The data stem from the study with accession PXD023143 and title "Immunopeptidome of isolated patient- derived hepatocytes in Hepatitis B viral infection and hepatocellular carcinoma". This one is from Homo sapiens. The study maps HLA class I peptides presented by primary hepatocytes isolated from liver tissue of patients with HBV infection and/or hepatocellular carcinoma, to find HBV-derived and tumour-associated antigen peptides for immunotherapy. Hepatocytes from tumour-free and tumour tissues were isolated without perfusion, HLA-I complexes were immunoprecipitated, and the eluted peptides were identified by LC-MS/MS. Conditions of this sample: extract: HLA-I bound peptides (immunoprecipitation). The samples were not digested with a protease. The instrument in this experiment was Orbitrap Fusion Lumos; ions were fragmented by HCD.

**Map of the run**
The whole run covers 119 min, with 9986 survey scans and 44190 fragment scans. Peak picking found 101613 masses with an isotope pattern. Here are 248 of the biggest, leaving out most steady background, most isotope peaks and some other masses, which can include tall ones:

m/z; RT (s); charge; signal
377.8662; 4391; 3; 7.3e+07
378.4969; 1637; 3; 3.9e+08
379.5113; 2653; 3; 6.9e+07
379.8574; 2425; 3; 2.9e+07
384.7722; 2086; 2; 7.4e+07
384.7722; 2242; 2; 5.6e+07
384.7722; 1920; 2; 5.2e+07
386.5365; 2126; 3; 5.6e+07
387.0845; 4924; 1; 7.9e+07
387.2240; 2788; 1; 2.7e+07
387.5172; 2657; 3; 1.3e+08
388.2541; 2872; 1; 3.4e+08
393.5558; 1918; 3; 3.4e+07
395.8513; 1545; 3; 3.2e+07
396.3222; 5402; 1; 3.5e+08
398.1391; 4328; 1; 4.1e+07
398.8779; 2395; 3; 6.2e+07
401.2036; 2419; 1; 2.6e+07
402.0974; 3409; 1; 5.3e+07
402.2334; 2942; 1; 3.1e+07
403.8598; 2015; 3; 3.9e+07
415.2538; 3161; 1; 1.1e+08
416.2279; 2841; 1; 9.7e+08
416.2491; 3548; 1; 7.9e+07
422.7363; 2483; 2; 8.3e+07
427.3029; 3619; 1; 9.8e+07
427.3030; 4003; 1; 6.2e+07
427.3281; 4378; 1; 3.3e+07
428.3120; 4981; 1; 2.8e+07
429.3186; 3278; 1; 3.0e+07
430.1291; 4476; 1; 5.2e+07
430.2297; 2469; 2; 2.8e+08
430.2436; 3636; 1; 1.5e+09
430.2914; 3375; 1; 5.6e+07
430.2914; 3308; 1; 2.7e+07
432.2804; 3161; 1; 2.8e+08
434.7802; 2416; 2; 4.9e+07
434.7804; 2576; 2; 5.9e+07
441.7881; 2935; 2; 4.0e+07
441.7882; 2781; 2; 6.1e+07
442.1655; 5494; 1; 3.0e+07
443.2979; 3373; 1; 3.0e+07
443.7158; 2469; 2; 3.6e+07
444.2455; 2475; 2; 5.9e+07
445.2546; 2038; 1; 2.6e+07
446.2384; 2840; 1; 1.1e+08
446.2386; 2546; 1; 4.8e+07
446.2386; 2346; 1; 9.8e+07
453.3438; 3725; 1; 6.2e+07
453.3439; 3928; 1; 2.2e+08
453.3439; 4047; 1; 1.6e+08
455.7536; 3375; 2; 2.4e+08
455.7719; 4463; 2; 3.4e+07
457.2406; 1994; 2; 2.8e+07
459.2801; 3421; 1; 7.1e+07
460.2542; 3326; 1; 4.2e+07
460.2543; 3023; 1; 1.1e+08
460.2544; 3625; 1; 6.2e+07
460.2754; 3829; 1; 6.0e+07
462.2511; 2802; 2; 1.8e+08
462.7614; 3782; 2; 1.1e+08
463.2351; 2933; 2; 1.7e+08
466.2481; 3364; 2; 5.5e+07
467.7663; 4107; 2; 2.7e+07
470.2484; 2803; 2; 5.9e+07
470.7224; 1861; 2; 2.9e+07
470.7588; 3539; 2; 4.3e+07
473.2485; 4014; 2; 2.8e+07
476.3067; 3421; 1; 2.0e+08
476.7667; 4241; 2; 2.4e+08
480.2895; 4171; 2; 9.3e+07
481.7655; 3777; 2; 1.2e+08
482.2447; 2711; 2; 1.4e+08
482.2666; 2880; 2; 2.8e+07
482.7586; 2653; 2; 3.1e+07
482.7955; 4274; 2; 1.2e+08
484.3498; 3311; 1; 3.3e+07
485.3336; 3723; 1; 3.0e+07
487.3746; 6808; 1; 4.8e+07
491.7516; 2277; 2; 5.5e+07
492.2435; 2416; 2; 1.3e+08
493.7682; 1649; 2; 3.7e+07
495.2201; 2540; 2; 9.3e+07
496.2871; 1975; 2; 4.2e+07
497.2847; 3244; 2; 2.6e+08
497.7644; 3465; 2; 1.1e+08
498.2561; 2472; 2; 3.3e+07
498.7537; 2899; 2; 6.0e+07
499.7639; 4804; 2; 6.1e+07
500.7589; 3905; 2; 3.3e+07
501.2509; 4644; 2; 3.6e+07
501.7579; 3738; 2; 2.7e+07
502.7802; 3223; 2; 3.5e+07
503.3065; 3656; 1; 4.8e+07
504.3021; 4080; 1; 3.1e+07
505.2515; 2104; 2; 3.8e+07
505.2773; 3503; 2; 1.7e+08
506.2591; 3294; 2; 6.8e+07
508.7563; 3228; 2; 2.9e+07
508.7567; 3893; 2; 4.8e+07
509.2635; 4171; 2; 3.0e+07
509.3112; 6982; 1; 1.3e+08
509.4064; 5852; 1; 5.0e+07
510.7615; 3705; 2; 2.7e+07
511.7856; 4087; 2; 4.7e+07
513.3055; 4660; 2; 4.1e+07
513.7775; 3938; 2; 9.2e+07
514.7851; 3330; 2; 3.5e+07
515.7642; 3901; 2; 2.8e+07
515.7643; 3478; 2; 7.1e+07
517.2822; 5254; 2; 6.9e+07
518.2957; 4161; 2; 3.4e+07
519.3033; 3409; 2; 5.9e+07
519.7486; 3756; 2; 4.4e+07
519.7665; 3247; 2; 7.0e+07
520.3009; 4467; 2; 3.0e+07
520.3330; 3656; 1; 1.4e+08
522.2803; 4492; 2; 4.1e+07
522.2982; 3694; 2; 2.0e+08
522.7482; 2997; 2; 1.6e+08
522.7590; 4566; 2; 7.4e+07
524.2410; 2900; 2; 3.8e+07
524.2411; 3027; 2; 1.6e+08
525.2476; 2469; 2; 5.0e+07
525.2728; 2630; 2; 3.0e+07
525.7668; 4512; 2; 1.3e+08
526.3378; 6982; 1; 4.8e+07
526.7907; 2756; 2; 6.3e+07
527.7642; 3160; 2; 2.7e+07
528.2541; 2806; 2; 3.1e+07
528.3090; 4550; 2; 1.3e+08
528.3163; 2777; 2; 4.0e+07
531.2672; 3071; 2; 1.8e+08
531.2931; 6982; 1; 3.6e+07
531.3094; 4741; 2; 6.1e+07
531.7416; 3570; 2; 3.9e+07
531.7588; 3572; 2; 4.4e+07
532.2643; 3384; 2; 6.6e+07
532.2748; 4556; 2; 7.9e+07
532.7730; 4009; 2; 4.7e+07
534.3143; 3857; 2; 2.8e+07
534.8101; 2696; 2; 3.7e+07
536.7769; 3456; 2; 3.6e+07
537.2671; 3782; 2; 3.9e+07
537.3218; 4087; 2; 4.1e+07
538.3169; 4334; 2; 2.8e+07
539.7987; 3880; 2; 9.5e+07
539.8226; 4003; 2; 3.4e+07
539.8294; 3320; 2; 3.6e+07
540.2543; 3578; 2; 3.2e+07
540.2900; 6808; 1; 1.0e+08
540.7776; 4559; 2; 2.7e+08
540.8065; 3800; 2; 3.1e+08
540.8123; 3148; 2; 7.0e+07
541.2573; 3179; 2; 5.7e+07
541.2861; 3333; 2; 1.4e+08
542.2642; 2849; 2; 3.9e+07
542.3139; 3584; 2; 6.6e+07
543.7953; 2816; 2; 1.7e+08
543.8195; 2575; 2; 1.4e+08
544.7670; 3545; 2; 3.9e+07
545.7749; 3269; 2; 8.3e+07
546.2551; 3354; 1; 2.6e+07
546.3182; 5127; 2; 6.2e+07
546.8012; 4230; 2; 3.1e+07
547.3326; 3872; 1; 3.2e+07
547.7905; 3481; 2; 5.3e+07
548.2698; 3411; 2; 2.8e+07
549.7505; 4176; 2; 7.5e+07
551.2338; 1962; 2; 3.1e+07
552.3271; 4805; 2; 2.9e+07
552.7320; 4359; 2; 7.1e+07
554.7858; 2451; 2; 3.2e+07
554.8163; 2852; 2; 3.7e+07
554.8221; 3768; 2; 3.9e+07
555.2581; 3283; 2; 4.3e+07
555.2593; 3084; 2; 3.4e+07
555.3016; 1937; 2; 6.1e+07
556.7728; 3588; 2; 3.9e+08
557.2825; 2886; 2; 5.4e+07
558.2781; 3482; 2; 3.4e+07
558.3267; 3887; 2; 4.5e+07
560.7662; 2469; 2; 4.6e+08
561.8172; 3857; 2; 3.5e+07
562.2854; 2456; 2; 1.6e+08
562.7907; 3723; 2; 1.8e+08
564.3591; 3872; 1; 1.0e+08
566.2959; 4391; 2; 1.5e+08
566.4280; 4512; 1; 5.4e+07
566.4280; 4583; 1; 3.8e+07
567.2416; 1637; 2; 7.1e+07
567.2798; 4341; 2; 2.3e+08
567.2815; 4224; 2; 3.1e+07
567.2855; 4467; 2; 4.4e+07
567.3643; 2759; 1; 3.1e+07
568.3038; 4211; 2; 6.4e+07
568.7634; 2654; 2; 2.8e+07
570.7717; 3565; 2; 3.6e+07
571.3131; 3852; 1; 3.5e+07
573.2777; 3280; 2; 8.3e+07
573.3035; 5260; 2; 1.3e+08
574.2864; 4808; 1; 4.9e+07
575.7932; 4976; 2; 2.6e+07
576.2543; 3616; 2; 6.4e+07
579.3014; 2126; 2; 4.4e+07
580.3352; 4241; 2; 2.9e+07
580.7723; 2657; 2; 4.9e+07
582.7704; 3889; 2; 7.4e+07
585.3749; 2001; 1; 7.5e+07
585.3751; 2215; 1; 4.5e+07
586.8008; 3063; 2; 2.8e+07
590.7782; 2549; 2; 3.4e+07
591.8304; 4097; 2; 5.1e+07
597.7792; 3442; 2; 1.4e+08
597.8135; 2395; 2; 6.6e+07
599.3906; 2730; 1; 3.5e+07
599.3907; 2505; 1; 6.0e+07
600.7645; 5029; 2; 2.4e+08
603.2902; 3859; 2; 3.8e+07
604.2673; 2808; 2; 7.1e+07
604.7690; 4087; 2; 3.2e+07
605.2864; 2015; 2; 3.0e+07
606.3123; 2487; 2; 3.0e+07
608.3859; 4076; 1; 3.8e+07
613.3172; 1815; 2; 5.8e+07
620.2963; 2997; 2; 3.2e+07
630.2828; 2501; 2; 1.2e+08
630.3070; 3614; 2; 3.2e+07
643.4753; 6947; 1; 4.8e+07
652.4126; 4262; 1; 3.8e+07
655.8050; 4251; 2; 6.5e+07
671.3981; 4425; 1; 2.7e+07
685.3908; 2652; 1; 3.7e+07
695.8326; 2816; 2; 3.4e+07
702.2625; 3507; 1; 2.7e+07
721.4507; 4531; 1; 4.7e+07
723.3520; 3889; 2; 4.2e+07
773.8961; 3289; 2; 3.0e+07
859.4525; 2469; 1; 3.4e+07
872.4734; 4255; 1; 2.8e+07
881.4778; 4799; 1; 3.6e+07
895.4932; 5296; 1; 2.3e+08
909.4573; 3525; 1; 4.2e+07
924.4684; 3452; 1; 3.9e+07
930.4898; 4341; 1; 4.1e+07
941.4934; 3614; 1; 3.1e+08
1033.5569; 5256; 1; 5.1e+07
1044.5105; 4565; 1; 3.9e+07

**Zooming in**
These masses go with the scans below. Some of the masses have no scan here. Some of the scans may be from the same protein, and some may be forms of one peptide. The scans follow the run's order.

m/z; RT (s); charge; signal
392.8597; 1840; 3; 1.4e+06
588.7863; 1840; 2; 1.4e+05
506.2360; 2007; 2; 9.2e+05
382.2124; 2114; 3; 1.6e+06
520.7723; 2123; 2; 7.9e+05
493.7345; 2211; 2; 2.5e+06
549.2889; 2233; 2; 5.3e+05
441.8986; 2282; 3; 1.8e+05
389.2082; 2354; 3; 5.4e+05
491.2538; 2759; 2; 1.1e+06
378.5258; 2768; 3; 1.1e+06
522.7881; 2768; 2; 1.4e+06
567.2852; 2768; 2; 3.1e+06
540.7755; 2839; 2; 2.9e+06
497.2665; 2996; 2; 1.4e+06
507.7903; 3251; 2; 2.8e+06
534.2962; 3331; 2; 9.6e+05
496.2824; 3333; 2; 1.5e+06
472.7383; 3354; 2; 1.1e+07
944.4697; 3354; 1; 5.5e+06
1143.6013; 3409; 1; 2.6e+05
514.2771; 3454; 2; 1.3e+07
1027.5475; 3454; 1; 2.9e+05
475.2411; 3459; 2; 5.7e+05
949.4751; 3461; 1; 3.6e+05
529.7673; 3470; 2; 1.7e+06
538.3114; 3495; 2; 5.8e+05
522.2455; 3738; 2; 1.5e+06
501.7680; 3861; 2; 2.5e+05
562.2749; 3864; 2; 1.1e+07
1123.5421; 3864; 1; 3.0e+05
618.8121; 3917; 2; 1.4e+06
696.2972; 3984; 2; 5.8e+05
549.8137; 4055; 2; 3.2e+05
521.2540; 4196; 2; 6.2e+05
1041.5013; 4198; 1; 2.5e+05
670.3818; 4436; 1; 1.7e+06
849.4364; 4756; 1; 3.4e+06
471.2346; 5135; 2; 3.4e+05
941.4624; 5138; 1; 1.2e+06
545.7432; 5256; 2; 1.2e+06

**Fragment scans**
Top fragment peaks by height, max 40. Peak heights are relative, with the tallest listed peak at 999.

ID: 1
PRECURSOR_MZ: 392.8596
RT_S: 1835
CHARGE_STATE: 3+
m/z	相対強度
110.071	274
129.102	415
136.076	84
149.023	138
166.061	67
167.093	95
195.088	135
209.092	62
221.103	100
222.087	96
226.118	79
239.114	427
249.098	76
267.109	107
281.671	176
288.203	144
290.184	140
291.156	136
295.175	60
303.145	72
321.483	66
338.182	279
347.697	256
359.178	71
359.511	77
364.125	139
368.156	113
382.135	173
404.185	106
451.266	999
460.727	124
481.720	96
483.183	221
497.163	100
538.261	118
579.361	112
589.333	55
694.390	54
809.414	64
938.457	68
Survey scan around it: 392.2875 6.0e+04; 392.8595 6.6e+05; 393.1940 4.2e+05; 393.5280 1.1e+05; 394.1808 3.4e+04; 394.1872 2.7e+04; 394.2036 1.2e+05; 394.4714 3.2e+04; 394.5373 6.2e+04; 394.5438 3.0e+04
Marked peaks: imm H at 110.071, imm Y at 136.076, b2-H2O at 221.103, b2 at 239.114, internal HE-H2O at 249.098, internal HE at 267.109, y4-NH3 2+ at 281.671, y2 at 288.203, y4 2+ at 290.184, y5 2+ at 347.697, y8 3+ at 359.178, y8 3+ isotope at 359.511, internal HED-H2O at 364.125, b3 at 368.156, internal HED at 382.135, y3 at 451.266, y7-H2O 2+ at 460.727, b4 at 483.183, internal HEDD at 497.163, y8 2+ at 538.261, y4 at 579.361, y5 at 694.390, y6 at 809.414, y7 at 938.457
ID: THEDDKYRL
Confidence: 99%

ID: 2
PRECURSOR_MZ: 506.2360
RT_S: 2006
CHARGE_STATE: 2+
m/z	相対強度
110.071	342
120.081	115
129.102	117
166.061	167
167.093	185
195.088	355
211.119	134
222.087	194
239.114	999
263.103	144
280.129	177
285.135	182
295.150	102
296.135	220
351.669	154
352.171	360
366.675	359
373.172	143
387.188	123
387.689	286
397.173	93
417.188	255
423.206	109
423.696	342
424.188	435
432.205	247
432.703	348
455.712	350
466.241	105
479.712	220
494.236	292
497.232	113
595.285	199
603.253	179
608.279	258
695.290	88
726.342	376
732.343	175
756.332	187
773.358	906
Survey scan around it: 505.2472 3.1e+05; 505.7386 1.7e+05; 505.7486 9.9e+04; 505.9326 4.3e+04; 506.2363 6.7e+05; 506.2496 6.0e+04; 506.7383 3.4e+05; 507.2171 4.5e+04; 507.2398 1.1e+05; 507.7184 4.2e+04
Marked peaks: imm H at 110.071, imm F at 120.081, internal HG-CO at 167.093, internal HG at 195.088, a2 at 211.119, b2 at 239.114, y2-NH3 at 263.103, y2 at 280.129, b3 at 296.135, b7 2+ at 366.675, y3 at 417.188, b8 2+ at 423.696, y8 2+ at 455.712, b5 at 466.241, p-H2O 2+ at 497.232, b6 at 595.285, y5 at 603.253, b7 at 732.343, y7-NH3 at 756.332, y7 at 773.358
ID: THGIGEHNF
Confidence: 99%

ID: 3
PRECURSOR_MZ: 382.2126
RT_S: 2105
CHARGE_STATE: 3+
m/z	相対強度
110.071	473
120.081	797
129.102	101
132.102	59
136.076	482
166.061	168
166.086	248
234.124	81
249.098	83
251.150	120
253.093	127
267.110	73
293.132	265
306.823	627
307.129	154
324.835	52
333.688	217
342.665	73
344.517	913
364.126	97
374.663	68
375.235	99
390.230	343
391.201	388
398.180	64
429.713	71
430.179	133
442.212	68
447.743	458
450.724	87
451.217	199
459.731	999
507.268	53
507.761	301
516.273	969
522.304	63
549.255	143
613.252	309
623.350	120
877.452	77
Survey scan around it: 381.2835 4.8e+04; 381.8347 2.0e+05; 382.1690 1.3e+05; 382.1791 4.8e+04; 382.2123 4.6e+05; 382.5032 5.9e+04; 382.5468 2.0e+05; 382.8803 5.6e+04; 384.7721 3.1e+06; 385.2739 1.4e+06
Marked peaks: imm H at 110.071, y1 at 132.102, b8 2+ at 507.268, b4 at 516.273
ID: HHQILQQQI
Confidence: 50%

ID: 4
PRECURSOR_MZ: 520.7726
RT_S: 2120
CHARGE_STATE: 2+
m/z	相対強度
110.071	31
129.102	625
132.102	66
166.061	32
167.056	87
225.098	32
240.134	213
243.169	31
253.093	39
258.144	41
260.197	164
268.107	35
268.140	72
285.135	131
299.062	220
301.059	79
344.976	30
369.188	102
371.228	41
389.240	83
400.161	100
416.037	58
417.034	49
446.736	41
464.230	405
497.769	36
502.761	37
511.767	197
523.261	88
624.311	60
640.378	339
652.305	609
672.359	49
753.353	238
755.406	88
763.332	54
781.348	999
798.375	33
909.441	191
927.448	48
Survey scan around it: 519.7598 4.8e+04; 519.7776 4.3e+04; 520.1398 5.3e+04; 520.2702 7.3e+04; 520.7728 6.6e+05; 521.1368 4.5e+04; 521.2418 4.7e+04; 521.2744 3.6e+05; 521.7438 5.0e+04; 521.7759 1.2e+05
Marked peaks: y1 at 132.102, internal EK-H2O at 240.134, y2-NH3 at 243.169, internal EK at 258.144, y2 at 260.197, b2 at 268.140, b3 at 369.188, y3-H2O at 371.228, y3 at 389.240, p-H2O 2+ at 511.767, b5 at 523.261, a6 at 624.311, b6 at 652.305, y6 at 672.359, a7 at 753.353, b7-H2O at 763.332, b7 at 781.348, b8 at 909.441
ID: (-17.03)-QRTPGEEKI
Confidence: 99%

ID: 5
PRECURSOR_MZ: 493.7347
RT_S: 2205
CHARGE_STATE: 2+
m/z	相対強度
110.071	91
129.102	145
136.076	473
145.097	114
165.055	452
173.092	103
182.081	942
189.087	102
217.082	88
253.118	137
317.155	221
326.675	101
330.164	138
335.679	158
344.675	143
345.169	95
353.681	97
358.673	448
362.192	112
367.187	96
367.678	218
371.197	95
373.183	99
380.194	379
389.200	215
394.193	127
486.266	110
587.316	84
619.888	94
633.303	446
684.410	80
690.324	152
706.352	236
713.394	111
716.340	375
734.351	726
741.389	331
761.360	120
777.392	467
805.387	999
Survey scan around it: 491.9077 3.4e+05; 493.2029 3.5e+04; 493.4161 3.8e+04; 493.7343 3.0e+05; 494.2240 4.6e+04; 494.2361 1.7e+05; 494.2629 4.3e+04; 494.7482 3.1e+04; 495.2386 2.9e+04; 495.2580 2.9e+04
Marked peaks: imm Y at 136.076, internal TA-CO at 145.097, internal TA at 173.092, y1 at 182.081, a2 at 189.087, b2 at 217.082, y2 at 253.118, b5 2+ at 317.155, b6-H2O 2+ at 358.673, b6 2+ at 367.678, b3 at 373.183, b7-H2O 2+ at 394.193, b4 at 486.266, b5 at 633.303, a6 at 706.352, b6-H2O at 716.340, b6 at 734.351, b7-CH4SO at 741.389, a7 at 777.392, b7 at 805.387
ID: SERLM(+15.99)TAY
Confidence: 99%

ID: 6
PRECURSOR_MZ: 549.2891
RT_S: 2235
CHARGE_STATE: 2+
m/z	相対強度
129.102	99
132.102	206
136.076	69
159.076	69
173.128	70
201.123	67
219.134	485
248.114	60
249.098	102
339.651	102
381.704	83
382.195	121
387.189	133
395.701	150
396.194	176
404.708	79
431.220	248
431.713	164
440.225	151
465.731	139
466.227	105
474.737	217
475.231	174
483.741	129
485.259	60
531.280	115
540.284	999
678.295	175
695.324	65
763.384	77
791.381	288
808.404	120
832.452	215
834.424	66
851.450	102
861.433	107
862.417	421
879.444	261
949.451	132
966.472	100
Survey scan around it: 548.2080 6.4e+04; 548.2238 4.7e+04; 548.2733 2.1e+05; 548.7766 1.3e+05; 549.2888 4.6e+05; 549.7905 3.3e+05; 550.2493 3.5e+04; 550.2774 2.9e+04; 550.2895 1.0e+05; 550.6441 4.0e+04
Marked peaks: y1 at 132.102, internal AS at 159.076, y2-H2O at 201.123, y2 at 219.134, b2-H2O at 248.114, b2-NH3 at 249.098, b6-NH3 2+ at 339.651, b7-H2O 2+ at 395.701, b7-NH3 2+ at 396.194, b7 2+ at 404.708, b8-H2O 2+ at 431.220, b8-NH3 2+ at 431.713, b8 2+ at 440.225, b9-H2O 2+ at 474.737, b9-NH3 2+ at 475.231, b9 2+ at 483.741, y9 2+ at 485.259, p-H2O 2+ at 540.284, b6-NH3 at 678.295, b6 at 695.324, b7-NH3 at 791.381, b7 at 808.404, y8 at 832.452, a8 at 851.450, b8-H2O at 861.433, b8-NH3 at 862.417, b8 at 879.444, b9-NH3 at 949.451, b9 at 966.472
ID: QHERGSLASL
Confidence: 99%

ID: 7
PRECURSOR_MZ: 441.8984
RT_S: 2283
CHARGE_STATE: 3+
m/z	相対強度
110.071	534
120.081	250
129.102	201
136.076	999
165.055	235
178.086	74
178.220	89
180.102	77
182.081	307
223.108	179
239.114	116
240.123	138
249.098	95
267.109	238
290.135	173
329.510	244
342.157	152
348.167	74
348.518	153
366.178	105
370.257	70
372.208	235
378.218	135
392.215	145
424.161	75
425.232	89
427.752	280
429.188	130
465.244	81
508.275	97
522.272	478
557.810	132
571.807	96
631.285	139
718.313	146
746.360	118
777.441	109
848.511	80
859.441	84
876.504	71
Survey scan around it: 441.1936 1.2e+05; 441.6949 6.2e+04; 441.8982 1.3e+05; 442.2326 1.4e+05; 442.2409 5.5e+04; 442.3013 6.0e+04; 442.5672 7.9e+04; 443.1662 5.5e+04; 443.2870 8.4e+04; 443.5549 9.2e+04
Marked peaks: imm H at 110.071, imm Y at 136.076, y1 at 182.081, a2 at 239.114, b2-H2O at 249.098, b2 at 267.109, b3-H2O at 348.167, b3 at 366.178, b7 2+ at 425.232, b4 at 465.244, b9 2+ at 522.272, b10 2+ at 571.807, y6 at 746.360, y7 at 859.441
ID: HEVVLDRHGVY
Confidence: 99%

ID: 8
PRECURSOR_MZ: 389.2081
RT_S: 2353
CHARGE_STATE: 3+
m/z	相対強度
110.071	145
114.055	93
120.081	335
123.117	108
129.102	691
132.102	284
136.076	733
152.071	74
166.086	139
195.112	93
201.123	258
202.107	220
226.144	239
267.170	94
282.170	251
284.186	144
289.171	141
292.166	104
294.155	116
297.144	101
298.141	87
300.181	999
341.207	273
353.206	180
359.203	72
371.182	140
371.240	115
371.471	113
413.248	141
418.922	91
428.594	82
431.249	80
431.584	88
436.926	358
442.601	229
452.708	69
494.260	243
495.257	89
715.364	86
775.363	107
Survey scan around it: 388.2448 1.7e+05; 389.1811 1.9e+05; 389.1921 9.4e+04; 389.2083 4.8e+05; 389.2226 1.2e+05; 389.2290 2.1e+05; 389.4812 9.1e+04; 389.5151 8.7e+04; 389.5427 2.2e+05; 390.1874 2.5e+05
Marked peaks: y1 at 132.102, imm Y at 136.076, b2 at 292.166, b7-NH3 2+ at 452.708, b6-H2O at 775.363
ID: YKDEKEQLI
Confidence: 80%

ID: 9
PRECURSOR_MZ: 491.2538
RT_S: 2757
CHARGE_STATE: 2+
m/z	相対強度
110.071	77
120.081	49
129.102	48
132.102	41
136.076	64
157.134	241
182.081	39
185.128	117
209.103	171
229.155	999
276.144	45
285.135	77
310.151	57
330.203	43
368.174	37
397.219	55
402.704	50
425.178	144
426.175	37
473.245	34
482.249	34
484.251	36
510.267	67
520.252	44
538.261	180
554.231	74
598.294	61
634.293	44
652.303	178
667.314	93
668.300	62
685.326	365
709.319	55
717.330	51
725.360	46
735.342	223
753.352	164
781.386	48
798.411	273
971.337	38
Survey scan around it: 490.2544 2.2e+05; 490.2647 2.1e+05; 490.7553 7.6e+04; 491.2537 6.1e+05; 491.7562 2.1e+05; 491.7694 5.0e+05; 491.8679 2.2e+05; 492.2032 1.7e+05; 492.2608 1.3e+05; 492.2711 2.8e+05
Marked peaks: imm H at 110.071, y1 at 132.102, b2 at 209.103, y2 at 229.155, b3 at 310.151, y3 at 330.203, b7-H2O 2+ at 368.174, b4 at 425.178, p-H2O 2+ at 482.249, a5 at 510.267, b5-H2O at 520.252, b5 at 538.261, b6-H2O at 634.293, b6 at 652.303, a7 at 725.360, b7-H2O at 735.342, b7 at 753.352
ID: AHTDINTPL
Confidence: 99%

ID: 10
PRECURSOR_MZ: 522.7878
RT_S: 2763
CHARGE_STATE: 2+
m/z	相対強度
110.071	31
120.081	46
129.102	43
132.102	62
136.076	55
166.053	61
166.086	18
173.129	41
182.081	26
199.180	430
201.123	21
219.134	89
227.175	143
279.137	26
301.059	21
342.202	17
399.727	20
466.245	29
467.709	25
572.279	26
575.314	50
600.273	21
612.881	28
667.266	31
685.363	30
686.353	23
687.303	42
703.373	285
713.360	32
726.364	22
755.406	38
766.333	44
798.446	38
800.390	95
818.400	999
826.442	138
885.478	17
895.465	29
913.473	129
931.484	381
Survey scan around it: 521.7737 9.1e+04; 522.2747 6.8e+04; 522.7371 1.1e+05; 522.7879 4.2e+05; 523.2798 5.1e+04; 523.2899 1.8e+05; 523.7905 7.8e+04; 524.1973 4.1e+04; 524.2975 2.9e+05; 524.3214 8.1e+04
Marked peaks: y1 at 132.102, a2 at 199.180, y2-H2O at 201.123, y2 at 219.134, b2 at 227.175, b3 at 342.202, y8 2+ at 466.245, y5 at 575.314, y6-H2O at 685.363, y6-NH3 at 686.353, y6 at 703.373, b6 at 755.406, a7 at 798.446, y7-H2O at 800.390, y7 at 818.400, b7 at 826.442, a8 at 885.478, b8-H2O at 895.465, b8 at 913.473, y8 at 931.484
ID: ILDQREASI
Confidence: 99%

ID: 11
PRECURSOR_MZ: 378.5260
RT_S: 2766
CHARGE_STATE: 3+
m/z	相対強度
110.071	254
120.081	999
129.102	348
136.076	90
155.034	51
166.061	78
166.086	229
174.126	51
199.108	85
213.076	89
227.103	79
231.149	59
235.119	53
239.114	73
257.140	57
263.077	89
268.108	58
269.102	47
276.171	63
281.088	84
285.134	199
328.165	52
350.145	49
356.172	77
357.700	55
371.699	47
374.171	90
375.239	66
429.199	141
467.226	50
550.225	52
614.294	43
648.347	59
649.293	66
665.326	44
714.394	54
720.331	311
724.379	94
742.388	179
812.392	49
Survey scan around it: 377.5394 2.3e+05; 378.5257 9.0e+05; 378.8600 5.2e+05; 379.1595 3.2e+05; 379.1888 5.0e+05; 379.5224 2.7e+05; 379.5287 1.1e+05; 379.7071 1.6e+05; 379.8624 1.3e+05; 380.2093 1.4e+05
Marked peaks: imm H at 110.071, imm F at 120.081, y1 at 166.086, internal PE-CO at 199.108, internal PE at 227.103, internal HP at 235.119, internal TH at 239.114, b2 at 276.171, b6 2+ at 371.699, y3-H2O at 374.171, b3 at 375.239, internal VETH at 467.226, a6 at 714.394, b6-H2O at 724.379, b6 at 742.388
ID: KFVETHPEF
Confidence: 98%

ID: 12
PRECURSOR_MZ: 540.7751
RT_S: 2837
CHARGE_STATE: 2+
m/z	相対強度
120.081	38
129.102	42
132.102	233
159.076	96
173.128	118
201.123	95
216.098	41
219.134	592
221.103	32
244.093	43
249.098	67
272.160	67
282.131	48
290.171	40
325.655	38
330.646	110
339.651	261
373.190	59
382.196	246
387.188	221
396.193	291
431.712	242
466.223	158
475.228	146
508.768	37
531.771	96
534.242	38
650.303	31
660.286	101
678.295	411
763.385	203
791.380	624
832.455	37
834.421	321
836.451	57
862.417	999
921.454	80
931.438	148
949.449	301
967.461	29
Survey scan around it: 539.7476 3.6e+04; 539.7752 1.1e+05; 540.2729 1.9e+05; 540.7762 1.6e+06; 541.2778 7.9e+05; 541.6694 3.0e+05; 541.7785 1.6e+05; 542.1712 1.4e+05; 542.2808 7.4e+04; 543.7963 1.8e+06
Against scan 6, the neutral mass is about 17.03 Da lighter. Shared peaks include scan 6's y1, y2 and y8. Shifted by that mass, divided by the ion's charge: that scan's b6 to 678.295, b7 to 791.380, b7 2+ to 396.193, b8 to 862.417, b8 2+ to 431.712.
Marked peaks: y1 at 132.102, internal AS at 159.076, y2-H2O at 201.123, y2 at 219.134, a2 at 221.103, b2 at 249.098, y3-H2O at 272.160, y3 at 290.171, b6-H2O 2+ at 330.646, b6 2+ at 339.651, b7-H2O 2+ at 387.188, b7 2+ at 396.193, b8 2+ at 431.712, b9-H2O 2+ at 466.223, b9 2+ at 475.228, p-H2O 2+ at 531.771, b4 at 534.242, a6 at 650.303, b6-H2O at 660.286, b6 at 678.295, a7 at 763.385, b7 at 791.380, y8 at 832.455, a8 at 834.421, b8 at 862.417, a9 at 921.454, b9-H2O at 931.438, b9 at 949.449
ID: (-17.03)-QHERGSLASL
Confidence: 99%

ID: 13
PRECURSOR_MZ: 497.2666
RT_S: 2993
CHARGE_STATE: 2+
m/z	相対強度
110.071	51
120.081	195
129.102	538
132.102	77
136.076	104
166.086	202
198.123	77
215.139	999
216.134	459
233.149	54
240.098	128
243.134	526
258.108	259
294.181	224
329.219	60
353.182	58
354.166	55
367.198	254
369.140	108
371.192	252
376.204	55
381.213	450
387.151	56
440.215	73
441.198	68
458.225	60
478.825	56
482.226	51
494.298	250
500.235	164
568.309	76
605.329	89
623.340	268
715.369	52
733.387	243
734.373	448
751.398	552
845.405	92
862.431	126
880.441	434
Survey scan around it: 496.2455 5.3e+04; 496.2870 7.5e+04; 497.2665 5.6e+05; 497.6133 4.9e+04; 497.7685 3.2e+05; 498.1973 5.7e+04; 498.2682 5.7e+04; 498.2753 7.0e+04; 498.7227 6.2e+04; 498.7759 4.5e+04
Marked peaks: imm F at 120.081, y1 at 166.086, internal SK-H2O at 198.123, a2 at 215.139, internal SK at 216.134, internal EQ-H2O at 240.098, b2 at 243.134, internal EQ at 258.108, y2 at 294.181, internal ISK at 329.219, b3-H2O at 353.182, b3-NH3 at 354.166, y6-H2O 2+ at 367.198, internal EQE-H2O at 369.140, b3 at 371.192, y6 2+ at 376.204, y3 at 381.213, internal EQE at 387.151, internal QEIS at 458.225, b4-H2O at 482.226, y4 at 494.298, b4 at 500.235, y5-H2O at 605.329, y5 at 623.340, y6-H2O at 733.387, y6-NH3 at 734.373, y6 at 751.398, y7-H2O at 862.431, y7 at 880.441
ID: LEQEISKF
Confidence: 99%

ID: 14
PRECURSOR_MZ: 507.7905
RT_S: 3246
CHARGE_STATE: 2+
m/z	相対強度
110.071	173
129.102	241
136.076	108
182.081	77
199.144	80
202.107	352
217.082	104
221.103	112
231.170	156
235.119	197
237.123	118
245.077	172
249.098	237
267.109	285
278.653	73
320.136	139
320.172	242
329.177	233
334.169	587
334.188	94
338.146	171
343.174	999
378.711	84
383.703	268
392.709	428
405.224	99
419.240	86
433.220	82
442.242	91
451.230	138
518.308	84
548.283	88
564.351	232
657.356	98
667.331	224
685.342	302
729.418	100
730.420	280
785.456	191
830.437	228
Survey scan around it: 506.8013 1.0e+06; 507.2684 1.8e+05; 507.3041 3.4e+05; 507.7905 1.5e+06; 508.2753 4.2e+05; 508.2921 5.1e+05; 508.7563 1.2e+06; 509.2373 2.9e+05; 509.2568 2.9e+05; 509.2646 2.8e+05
Marked peaks: imm H at 110.071, internal VV at 199.144, y2 at 231.170, internal PH at 235.119, b2-H2O at 249.098, b2 at 267.109, b3-H2O at 320.136, b6-H2O 2+ at 334.169, internal PHV at 334.188, b3 at 338.146, b6 2+ at 343.174, b7-H2O 2+ at 383.703, b7 2+ at 392.709, internal HAIP at 419.240, b4-H2O at 433.220, b8 2+ at 442.242, b4 at 451.230, b5 at 548.283, y5 at 564.351, b6-H2O at 667.331, b6 at 685.342
ID: EHAIPHVVL
Confidence: 99%

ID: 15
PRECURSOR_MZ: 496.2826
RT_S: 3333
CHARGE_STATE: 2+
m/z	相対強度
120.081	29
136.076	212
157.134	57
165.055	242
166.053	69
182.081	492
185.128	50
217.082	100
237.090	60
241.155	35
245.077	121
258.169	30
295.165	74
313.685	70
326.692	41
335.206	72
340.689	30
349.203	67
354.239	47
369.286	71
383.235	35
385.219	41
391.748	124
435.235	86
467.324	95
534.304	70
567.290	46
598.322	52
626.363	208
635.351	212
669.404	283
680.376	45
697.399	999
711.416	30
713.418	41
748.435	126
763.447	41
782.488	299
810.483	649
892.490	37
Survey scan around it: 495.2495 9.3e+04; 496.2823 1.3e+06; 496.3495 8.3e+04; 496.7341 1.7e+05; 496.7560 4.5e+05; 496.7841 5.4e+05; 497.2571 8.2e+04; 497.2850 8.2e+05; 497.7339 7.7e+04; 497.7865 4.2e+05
Marked peaks: imm Y at 136.076, internal AL-CO at 157.134, y1 at 182.081, internal AL at 185.128, y2 at 295.165, b5 2+ at 313.685, b6-NH3 2+ at 340.689, b6 2+ at 349.203, b3 at 385.219, b5 at 626.363, a6 at 669.404, b6-NH3 at 680.376, b6 at 697.399, y6 at 763.447, a7 at 782.488, b7 at 810.483, y7 at 892.490
ID: VERLQALY
Confidence: 99%

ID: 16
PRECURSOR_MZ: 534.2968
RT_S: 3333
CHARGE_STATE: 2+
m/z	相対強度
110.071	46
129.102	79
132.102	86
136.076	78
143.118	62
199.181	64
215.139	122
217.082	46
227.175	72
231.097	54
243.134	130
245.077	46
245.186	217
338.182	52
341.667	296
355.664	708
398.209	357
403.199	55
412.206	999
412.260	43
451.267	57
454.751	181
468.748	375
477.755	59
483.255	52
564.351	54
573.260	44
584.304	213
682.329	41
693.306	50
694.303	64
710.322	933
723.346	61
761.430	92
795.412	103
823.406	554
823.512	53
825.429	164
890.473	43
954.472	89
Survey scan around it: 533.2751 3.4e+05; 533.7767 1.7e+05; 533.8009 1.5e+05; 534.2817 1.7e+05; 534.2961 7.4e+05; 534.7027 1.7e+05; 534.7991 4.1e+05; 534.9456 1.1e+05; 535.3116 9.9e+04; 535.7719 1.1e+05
Marked peaks: imm H at 110.071, y1 at 132.102, a2 at 217.082, y2-H2O at 227.175, internal ET at 231.097, b2 at 245.077, y2 at 245.186, b6 2+ at 355.664, b7-H2O 2+ at 403.199, b7 2+ at 412.206, y7 2+ at 412.260, b8 2+ at 468.748, b5 at 573.260, a6 at 682.329, b6 at 710.322, a7 at 795.412, b7 at 823.406, y7 at 823.512
ID: DETRAHLLL
Confidence: 99%

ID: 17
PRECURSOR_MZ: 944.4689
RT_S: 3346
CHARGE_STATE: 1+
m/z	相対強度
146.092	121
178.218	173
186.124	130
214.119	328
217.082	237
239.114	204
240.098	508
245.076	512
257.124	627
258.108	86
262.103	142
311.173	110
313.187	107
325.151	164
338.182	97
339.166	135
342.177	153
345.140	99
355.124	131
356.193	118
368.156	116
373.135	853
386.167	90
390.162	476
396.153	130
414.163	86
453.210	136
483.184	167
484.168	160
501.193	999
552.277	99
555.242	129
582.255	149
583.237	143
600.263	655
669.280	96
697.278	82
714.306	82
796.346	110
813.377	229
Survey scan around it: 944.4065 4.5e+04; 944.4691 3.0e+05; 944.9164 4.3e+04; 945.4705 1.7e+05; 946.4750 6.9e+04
Marked peaks: internal VN-CO at 186.124, internal VN at 214.119, a2 at 217.082, internal EQ-H2O at 240.098, b2 at 245.076, internal QQ at 257.124, internal EQ at 258.108, internal VNV at 313.187, internal QVN at 342.177, a3 at 345.140, internal QQV at 356.193, internal EQQ-H2O at 368.156, b3 at 373.135, internal EQQ at 386.167, b4-H2O at 483.184, b4-NH3 at 484.168, b4 at 501.193, b5-H2O at 582.255, b5-NH3 at 583.237, b5 at 600.263, b6-NH3 at 697.278, b6 at 714.306, b7-NH3 at 796.346, b7 at 813.377
ID: DEQQVNVL
Confidence: 99%

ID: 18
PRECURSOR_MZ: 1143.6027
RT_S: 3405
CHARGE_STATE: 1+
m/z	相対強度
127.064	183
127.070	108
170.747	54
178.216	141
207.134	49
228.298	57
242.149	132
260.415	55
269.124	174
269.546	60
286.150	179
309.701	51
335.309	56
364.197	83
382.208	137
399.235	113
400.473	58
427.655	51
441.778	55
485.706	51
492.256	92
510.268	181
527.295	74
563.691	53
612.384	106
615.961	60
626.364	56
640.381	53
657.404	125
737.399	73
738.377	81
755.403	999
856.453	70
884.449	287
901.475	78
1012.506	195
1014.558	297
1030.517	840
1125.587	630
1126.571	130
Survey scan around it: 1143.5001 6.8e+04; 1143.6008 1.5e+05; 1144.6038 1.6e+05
Marked peaks: y2-H2O at 242.149, b2 at 286.150, b3 at 399.235, b4-NH3 at 510.268, b4 at 527.295, a5 at 612.384, b5 at 640.381, b6-H2O at 737.399, b6-NH3 at 738.377, b6 at 755.403, a7 at 856.453, b7 at 884.449, b8 at 1012.506, y8 at 1014.558, p-H2O at 1125.587, p-NH3 at 1126.571
ID: ERLQIDEQL
Confidence: 99%

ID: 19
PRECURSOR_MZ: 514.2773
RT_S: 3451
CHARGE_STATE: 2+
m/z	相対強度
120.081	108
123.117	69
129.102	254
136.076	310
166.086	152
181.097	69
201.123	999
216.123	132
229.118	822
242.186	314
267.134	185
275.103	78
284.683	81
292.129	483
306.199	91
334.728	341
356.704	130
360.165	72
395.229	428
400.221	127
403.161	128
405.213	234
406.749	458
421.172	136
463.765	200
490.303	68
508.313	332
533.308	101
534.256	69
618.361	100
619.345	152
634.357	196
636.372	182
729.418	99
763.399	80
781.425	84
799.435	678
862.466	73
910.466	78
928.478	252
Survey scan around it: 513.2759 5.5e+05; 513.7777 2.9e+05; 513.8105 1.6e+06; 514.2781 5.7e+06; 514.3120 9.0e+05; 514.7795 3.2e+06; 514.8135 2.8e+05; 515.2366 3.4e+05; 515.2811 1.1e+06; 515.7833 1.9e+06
Marked peaks: imm F at 120.081, imm Y at 136.076, y1 at 166.086, a2 at 201.123, b2 at 229.118, internal IK at 242.186, y2 at 267.134, internal YQ at 292.129, y3 at 395.229, y6 2+ at 400.221, internal EYQ-H2O at 403.161, internal YQI at 405.213, internal EYQ at 421.172, y4-H2O at 490.303, y4 at 508.313, internal YQIK at 533.308, internal EYQI at 534.256, y5-H2O at 618.361, y5-NH3 at 619.345, y5 at 636.372, y6-H2O at 781.425, y6 at 799.435, b7 at 862.466, y7-H2O at 910.466, y7 at 928.478
ID: VEYQIKTF
Confidence: 99%

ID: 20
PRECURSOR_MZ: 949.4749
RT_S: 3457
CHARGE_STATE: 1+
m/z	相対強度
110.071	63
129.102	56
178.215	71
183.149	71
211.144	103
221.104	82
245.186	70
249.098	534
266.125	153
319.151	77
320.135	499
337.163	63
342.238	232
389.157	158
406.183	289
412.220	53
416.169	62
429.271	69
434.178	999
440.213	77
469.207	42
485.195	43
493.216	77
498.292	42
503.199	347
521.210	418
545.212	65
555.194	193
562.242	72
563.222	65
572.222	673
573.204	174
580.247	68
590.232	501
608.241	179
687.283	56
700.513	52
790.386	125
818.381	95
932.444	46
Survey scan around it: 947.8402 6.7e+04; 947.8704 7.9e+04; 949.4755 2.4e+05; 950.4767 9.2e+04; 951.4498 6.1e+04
Marked peaks: imm H at 110.071, internal PL-CO at 183.149, internal PL at 211.144, a2 at 221.104, y2 at 245.186, b2 at 249.098, b3 at 320.135, y3 at 342.238, a4 at 406.183, b4-H2O at 416.169, y4 at 429.271, b4 at 434.178, a5 at 493.216, y5-H2O at 498.292, b5-H2O at 503.199, b5 at 521.210, a6 at 580.247, b6-H2O at 590.232, b6 at 608.241, b7-H2O at 687.283, a8 at 790.386, b8 at 818.381, p-NH3 at 932.444
ID: (-17.03)-QHANSSPLL
Confidence: 99%

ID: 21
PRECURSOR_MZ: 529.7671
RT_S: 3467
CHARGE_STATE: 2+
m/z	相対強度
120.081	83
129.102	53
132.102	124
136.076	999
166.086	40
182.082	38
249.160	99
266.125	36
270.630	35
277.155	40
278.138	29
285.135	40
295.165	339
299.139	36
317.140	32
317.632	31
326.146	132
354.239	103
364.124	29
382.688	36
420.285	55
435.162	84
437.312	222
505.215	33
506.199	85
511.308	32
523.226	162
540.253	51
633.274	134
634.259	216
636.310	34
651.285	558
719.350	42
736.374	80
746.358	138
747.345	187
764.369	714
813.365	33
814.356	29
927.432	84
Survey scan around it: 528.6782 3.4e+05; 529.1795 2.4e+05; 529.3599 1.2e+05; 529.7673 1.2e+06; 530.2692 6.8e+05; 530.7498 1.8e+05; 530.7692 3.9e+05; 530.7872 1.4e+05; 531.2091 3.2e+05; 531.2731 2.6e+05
Marked peaks: y1 at 132.102, imm Y at 136.076, b2 at 266.125, y2-H2O at 277.155, y2 at 295.165, b6-H2O 2+ at 317.140, b6-NH3 2+ at 317.632, b6 2+ at 326.146, b3-NH3 at 364.124, b7 2+ at 382.688, b4-NH3 at 435.162, b5-H2O at 505.215, b5-NH3 at 506.199, b5 at 523.226, b6-H2O at 633.274, b6-NH3 at 634.259, b6 at 651.285, a7 at 736.374, b7-H2O at 746.358, b7-NH3 at 747.345, b7 at 764.369, b8 at 927.432
ID: QHDAAQLYL
Confidence: 99%

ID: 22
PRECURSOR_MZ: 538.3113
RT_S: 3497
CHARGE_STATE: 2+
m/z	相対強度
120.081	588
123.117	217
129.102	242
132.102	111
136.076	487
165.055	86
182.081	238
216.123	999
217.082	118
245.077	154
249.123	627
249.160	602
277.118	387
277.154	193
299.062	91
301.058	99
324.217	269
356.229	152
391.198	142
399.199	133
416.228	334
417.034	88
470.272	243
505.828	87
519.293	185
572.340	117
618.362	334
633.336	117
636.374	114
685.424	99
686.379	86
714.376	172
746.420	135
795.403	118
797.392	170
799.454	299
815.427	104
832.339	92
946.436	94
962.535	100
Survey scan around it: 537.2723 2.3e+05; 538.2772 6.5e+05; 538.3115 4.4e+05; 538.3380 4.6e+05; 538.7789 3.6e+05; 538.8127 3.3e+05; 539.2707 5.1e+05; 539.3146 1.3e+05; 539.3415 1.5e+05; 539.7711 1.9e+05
Marked peaks: y1 at 132.102, imm Y at 136.076, a2 at 249.160, b2 at 277.154, internal NLK at 356.229, b3 at 391.198, internal NLKN at 470.272, internal YNLK at 519.293, y5 at 572.340, y6 at 685.424, b6 at 746.420, y8 at 962.535
ID: IYNLKNPTL
Confidence: 99%

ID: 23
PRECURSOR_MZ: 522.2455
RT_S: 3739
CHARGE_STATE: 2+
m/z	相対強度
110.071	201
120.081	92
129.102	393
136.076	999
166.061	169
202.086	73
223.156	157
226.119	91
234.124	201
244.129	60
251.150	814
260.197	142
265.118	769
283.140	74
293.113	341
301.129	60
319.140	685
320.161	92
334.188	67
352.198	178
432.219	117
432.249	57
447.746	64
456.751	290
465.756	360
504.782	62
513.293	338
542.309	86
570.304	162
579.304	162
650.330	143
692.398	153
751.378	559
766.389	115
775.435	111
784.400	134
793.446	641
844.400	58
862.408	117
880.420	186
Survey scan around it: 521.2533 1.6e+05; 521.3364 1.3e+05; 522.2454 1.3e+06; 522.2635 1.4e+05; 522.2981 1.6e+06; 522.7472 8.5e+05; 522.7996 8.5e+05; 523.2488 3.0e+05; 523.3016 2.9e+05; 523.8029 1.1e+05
Marked peaks: imm H at 110.071, imm F at 120.081, imm Y at 136.076, a2 at 265.118, b2 at 293.113, y2-H2O at 301.129, y2 at 319.140, internal TAF at 320.161, y5 at 650.330, y6 at 751.378, b7-H2O at 844.400, b7 at 862.408, y7 at 880.420
ID: YETAFIHY
Confidence: 99%
Looks chimeric with: LHTLFGDKL [z=2] - b2 at 251.150, y2 at 260.197, b3 at 352.198, y4 at 432.249, y6 at 692.398, b7 at 784.400, y7 at 793.446

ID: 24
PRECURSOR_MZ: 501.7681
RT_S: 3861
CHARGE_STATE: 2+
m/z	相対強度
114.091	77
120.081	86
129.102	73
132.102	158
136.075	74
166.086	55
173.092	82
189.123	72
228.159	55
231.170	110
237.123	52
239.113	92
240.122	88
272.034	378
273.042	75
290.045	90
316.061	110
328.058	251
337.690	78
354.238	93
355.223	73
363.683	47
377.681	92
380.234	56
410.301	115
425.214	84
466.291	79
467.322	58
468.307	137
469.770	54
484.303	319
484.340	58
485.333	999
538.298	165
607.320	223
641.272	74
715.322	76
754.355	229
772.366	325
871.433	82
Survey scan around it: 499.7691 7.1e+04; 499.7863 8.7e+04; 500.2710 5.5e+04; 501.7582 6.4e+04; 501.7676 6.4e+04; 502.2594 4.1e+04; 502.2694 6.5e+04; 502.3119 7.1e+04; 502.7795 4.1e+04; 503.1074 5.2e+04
Marked peaks: y1-H2O at 114.091, y1 at 132.102, y2 at 231.170, b2 at 239.113, b7-H2O 2+ at 377.681, b4 at 425.214, p-CH4SO 2+ at 469.770, b5 at 538.298, b6-H2O at 607.320, b7-H2O at 754.355, b7 at 772.366, b8 at 871.433
ID: THSVLSM(+15.99)VL
Confidence: 99%

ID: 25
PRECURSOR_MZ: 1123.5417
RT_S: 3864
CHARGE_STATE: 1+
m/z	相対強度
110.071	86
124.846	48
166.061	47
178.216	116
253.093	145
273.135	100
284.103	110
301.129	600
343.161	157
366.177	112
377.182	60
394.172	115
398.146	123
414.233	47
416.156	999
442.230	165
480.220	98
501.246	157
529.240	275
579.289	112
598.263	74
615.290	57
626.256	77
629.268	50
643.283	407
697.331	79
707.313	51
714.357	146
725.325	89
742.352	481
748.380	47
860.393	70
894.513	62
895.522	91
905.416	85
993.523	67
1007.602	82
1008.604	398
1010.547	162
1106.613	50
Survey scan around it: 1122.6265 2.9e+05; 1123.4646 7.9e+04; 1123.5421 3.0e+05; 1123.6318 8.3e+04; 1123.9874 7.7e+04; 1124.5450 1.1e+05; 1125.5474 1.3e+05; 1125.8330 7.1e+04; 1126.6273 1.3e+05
Marked peaks: imm H at 110.071, internal HD at 253.093, a2 at 273.135, b2 at 301.129, internal DIN at 343.161, internal HDI at 366.177, internal NVY at 377.182, b3 at 416.156, internal DINV at 442.230, internal HDIN at 480.220, a4 at 501.246, b4 at 529.240, a5 at 615.290, b5-NH3 at 626.256, b5 at 643.283, a6 at 714.357, b6-NH3 at 725.325, b6 at 742.352, b7 at 905.416
ID: YHDINVYSL
Confidence: 99%

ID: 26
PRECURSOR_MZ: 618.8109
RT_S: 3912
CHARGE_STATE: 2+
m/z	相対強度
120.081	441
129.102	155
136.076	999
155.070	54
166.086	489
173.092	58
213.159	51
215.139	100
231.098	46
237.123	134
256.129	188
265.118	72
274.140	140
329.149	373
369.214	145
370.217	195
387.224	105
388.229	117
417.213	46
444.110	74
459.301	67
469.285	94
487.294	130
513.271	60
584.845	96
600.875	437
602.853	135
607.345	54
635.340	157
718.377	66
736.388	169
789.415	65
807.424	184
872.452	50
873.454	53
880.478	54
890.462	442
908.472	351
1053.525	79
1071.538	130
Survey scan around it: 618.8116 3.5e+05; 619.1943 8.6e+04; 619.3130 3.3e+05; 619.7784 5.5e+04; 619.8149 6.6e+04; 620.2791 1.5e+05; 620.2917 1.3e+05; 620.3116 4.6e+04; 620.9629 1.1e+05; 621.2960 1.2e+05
Marked peaks: imm F at 120.081, imm Y at 136.076, y1 at 166.086, internal TA at 173.092, internal IT at 215.139, internal TE at 231.098, internal YT-CO at 237.123, internal TAT-H2O at 256.129, internal YT at 265.118, internal TAT at 274.140, y2 at 329.149, internal ITAT at 387.224, a5 at 607.345, b5 at 635.340, b6-H2O at 718.377, b6 at 736.388, b7-H2O at 789.415, b7 at 807.424, a8 at 880.478, b8-H2O at 890.462, b8 at 908.472, b9-H2O at 1053.525, b9 at 1071.538
ID: KYTEITATYF
Confidence: 99%

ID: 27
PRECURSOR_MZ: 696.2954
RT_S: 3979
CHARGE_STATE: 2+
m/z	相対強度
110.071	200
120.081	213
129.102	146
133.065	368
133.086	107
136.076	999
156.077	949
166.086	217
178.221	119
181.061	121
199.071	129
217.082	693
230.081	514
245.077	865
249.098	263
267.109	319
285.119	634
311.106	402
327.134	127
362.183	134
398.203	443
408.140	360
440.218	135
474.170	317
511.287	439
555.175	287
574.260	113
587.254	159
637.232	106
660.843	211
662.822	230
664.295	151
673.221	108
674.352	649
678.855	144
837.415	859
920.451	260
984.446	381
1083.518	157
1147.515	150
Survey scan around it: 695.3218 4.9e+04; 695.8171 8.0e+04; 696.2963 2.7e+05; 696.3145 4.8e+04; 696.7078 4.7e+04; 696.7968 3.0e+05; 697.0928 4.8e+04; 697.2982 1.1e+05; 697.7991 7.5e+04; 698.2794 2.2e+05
Marked peaks: imm H at 110.071, imm Y at 136.076, y1 at 156.077, a2 at 217.082, b2 at 245.077, y2-H2O at 267.109, y2 at 285.119, internal YM(+15.99) at 311.106, internal YY at 327.134, y3 at 398.203, b3 at 408.140, internal YYL at 440.218, internal YM(+15.99)Y at 474.170, y4 at 511.287, b4 at 555.175, y8 2+ at 574.260, internal M(+15.99)YYL at 587.254, internal YM(+15.99)YY at 637.232, p-CH4SO 2+ at 664.295, y5 at 674.352, y6 at 837.415, y7-CH4SO at 920.451, y7 at 984.446, y8-CH4SO at 1083.518, y8 at 1147.515
ID: DEYM(+15.99)YYLIEH
Confidence: 99%

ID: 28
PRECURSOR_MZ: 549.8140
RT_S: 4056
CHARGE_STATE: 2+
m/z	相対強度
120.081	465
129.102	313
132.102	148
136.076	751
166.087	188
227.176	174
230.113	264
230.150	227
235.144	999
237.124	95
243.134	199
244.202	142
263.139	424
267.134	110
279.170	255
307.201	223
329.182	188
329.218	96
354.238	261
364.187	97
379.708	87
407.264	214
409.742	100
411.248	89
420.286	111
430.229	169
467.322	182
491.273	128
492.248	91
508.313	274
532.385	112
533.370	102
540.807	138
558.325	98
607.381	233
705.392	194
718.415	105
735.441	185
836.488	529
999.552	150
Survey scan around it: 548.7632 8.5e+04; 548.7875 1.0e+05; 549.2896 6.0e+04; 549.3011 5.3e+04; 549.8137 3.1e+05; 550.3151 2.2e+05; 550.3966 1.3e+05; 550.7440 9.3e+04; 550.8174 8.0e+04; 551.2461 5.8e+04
Marked peaks: imm F at 120.081, y1 at 132.102, imm Y at 136.076, internal TQ at 230.113, internal TK at 230.150, a2 at 235.144, b2 at 263.139, y2 at 279.170, internal TQV at 329.182, internal VTK at 329.218, b3 at 364.187, y3 at 407.264, y7-H2O 2+ at 409.742, internal TQVT at 430.229, y8-H2O 2+ at 491.273, b4 at 492.248, y4 at 508.313, p-H2O 2+ at 540.807, y5 at 607.381, y6-NH3 at 718.415, y6 at 735.441, y7 at 836.488, y8 at 999.552
ID: VYTQVTKFL
Confidence: 99%

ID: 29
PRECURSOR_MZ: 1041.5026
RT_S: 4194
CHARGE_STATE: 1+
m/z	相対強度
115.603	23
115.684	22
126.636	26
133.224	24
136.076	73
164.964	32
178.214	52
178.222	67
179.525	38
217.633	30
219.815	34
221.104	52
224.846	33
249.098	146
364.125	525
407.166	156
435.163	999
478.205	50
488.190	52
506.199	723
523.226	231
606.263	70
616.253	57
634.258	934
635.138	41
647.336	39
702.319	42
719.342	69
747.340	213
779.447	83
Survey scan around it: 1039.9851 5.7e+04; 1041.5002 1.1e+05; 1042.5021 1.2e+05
Relative to scan 21, the neutral mass is about 17.02 Da lighter. Moved by the same mass: that scan's b2 to 249.098, b5 to 506.199, b6 to 634.258, b7 to 747.340.
Marked peaks: imm Y at 136.076, a2 at 221.104, b2 at 249.098, b3 at 364.125, a4 at 407.166, b4 at 435.163, a5 at 478.205, b5-H2O at 488.190, b5 at 506.199, a6 at 606.263, b6-H2O at 616.253, b6 at 634.258, a7 at 719.342, b7 at 747.340
ID: (-17.03)-QHDAAQLYL
Confidence: 99%

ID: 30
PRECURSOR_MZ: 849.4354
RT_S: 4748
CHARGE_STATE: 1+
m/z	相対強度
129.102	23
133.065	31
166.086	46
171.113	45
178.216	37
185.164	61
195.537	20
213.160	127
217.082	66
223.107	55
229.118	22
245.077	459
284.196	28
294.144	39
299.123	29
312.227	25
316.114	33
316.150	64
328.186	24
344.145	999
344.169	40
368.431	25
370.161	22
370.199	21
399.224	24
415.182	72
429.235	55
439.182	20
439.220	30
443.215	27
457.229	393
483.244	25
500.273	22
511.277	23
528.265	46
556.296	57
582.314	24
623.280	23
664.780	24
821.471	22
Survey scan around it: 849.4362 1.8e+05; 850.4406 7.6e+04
Marked peaks: y1 at 166.086, internal VA at 171.113, internal VL-CO at 185.164, internal VL at 213.160, a2 at 217.082, y2 at 223.107, internal EV at 229.118, b2 at 245.077, internal LVA at 284.196, y3 at 294.144, internal VLV at 312.227, a3 at 316.150, b3 at 344.145, a4 at 429.235, b4-H2O at 439.220, b4 at 457.229, b5 at 556.296
ID: DEVLVAGF
Confidence: 99%

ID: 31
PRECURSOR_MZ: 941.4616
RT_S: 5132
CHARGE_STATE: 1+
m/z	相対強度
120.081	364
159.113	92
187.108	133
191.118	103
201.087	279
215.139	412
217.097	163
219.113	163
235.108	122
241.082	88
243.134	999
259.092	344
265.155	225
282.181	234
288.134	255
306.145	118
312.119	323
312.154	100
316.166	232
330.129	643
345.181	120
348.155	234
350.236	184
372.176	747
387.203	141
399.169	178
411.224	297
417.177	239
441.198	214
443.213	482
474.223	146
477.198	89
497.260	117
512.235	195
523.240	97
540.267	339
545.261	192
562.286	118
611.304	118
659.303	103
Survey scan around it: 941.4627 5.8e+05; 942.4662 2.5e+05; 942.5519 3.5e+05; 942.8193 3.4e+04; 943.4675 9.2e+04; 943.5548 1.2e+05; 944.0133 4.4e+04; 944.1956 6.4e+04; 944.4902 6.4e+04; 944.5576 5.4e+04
Marked peaks: imm F at 120.081, a2 at 215.139, b2 at 243.134, y2 at 265.155, internal AFS-H2O at 288.134, internal AFS at 306.145, internal EEA-H2O at 312.119, internal EEA at 330.129, internal EAF at 348.155, b3 at 372.176, b4 at 443.213, internal EEAF at 477.198, b6-H2O at 659.303
ID: LEEAFSVF
Confidence: 99%

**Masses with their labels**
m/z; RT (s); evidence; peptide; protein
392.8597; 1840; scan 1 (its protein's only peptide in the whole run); THEDDKYRL; IMPDH2 (rests on one peptide)
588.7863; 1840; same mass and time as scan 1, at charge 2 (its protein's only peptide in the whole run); THEDDKYRL; IMPDH2 (rests on one peptide)
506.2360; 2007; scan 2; THGIGEHNF; HABP2
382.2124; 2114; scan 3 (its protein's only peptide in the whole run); HHQILQQQI (uncertain); SIK3, if the peptide is right (rests on one peptide)
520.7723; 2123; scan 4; (-17.03)-QRTPGEEKI; FXR1
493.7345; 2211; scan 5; SERLM(+15.99)TAY; SEL1L
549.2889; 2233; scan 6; QHERGSLASL; CTNND1
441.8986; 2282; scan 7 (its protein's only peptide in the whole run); HEVVLDRHGVY; TRIM54 (or a close relative) (rests on one peptide)
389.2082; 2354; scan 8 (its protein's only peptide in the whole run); YKDEKEQLI (uncertain); USP39, if the peptide is right (rests on one peptide)
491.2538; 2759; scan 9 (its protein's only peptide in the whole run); AHTDINTPL; ARG1 (rests on one peptide)
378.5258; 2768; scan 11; KFVETHPEF; ADA2
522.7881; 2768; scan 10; ILDQREASI; SEL1L
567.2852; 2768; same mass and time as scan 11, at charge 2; KFVETHPEF; ADA2
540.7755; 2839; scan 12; (-17.03)-QHERGSLASL; CTNND1
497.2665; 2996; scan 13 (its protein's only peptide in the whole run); LEQEISKF; BLOC1S6 (rests on one peptide)
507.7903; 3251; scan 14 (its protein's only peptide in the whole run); EHAIPHVVL; OSGIN1 (rests on one peptide)
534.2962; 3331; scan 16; DETRAHLLL; ADA2
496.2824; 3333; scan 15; VERLQALY; USP18
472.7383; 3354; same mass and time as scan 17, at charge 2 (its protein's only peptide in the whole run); DEQQVNVL; ID1 (rests on one peptide)
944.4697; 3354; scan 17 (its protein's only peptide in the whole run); DEQQVNVL; ID1 (rests on one peptide)
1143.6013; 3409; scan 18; ERLQIDEQL; FXR1 (or a close relative)
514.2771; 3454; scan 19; VEYQIKTF; CMBL
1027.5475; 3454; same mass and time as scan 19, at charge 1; VEYQIKTF; CMBL
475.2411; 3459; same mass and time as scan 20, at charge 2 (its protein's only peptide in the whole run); (-17.03)-QHANSSPLL; ROBO4 (rests on one peptide)
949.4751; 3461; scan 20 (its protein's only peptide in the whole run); (-17.03)-QHANSSPLL; ROBO4 (rests on one peptide)
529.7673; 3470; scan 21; QHDAAQLYL; USP18
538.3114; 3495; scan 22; IYNLKNPTL; CMBL
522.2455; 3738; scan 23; YETAFIHY; SEL1L
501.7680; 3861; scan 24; THSVLSM(+15.99)VL; SBF1
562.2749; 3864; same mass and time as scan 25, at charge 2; YHDINVYSL; CNOT1
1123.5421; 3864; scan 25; YHDINVYSL; CNOT1
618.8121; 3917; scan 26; KYTEITATYF; AGL
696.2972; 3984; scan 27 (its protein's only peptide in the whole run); DEYM(+15.99)YYLIEH; RFX1 (rests on one peptide)
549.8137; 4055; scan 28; VYTQVTKFL; HABP2
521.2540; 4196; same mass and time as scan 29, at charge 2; (-17.03)-QHDAAQLYL; USP18
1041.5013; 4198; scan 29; (-17.03)-QHDAAQLYL; USP18
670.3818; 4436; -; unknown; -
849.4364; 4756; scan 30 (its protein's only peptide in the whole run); DEVLVAGF; RPS23 (rests on one peptide)
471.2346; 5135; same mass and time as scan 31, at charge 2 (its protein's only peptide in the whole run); LEEAFSVF; NONO (rests on one peptide)
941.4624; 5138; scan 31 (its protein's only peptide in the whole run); LEEAFSVF; NONO (rests on one peptide)
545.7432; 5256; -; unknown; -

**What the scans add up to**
- Scans 2 and 28: 2 peptides of Factor VII-activating protease (HABP2, Q14520). These scans cover residues 237-245 and 539-547 of its 560 residues.
- Scans 4 and 18: 2 peptides of RNA-binding protein FXR1 (FXR1, P51114). These scans cover residues 367-375 and 595-603 of its 621 residues. 1 of the peptides could also come from a close relative.
- Scans 5, 10 and 23: 3 peptides of Protein sel-1 homolog 1 (SEL1L, Q9UBV2). These scans cover residues 556-563, 596-604 and 647-654 of its 794 residues.
- Scans 11 and 16: 2 peptides of Adenosine deaminase 2 (ADA2, Q9NZK5). These scans cover residues 31-39 and 275-283 of its 511 residues.
- Scans 15, 21 and 29: 2 peptides of Ubl carboxyl-terminal hydrolase 18 (USP18, Q9UMW8). These scans cover residues 137-145 and 161-168 of its 372 residues.
- Scans 19 and 22: 2 peptides of Carboxymethylenebutenolidase homolog (CMBL, Q96DG6). These scans cover residues 164-172 and 200-207 of its 245 residues.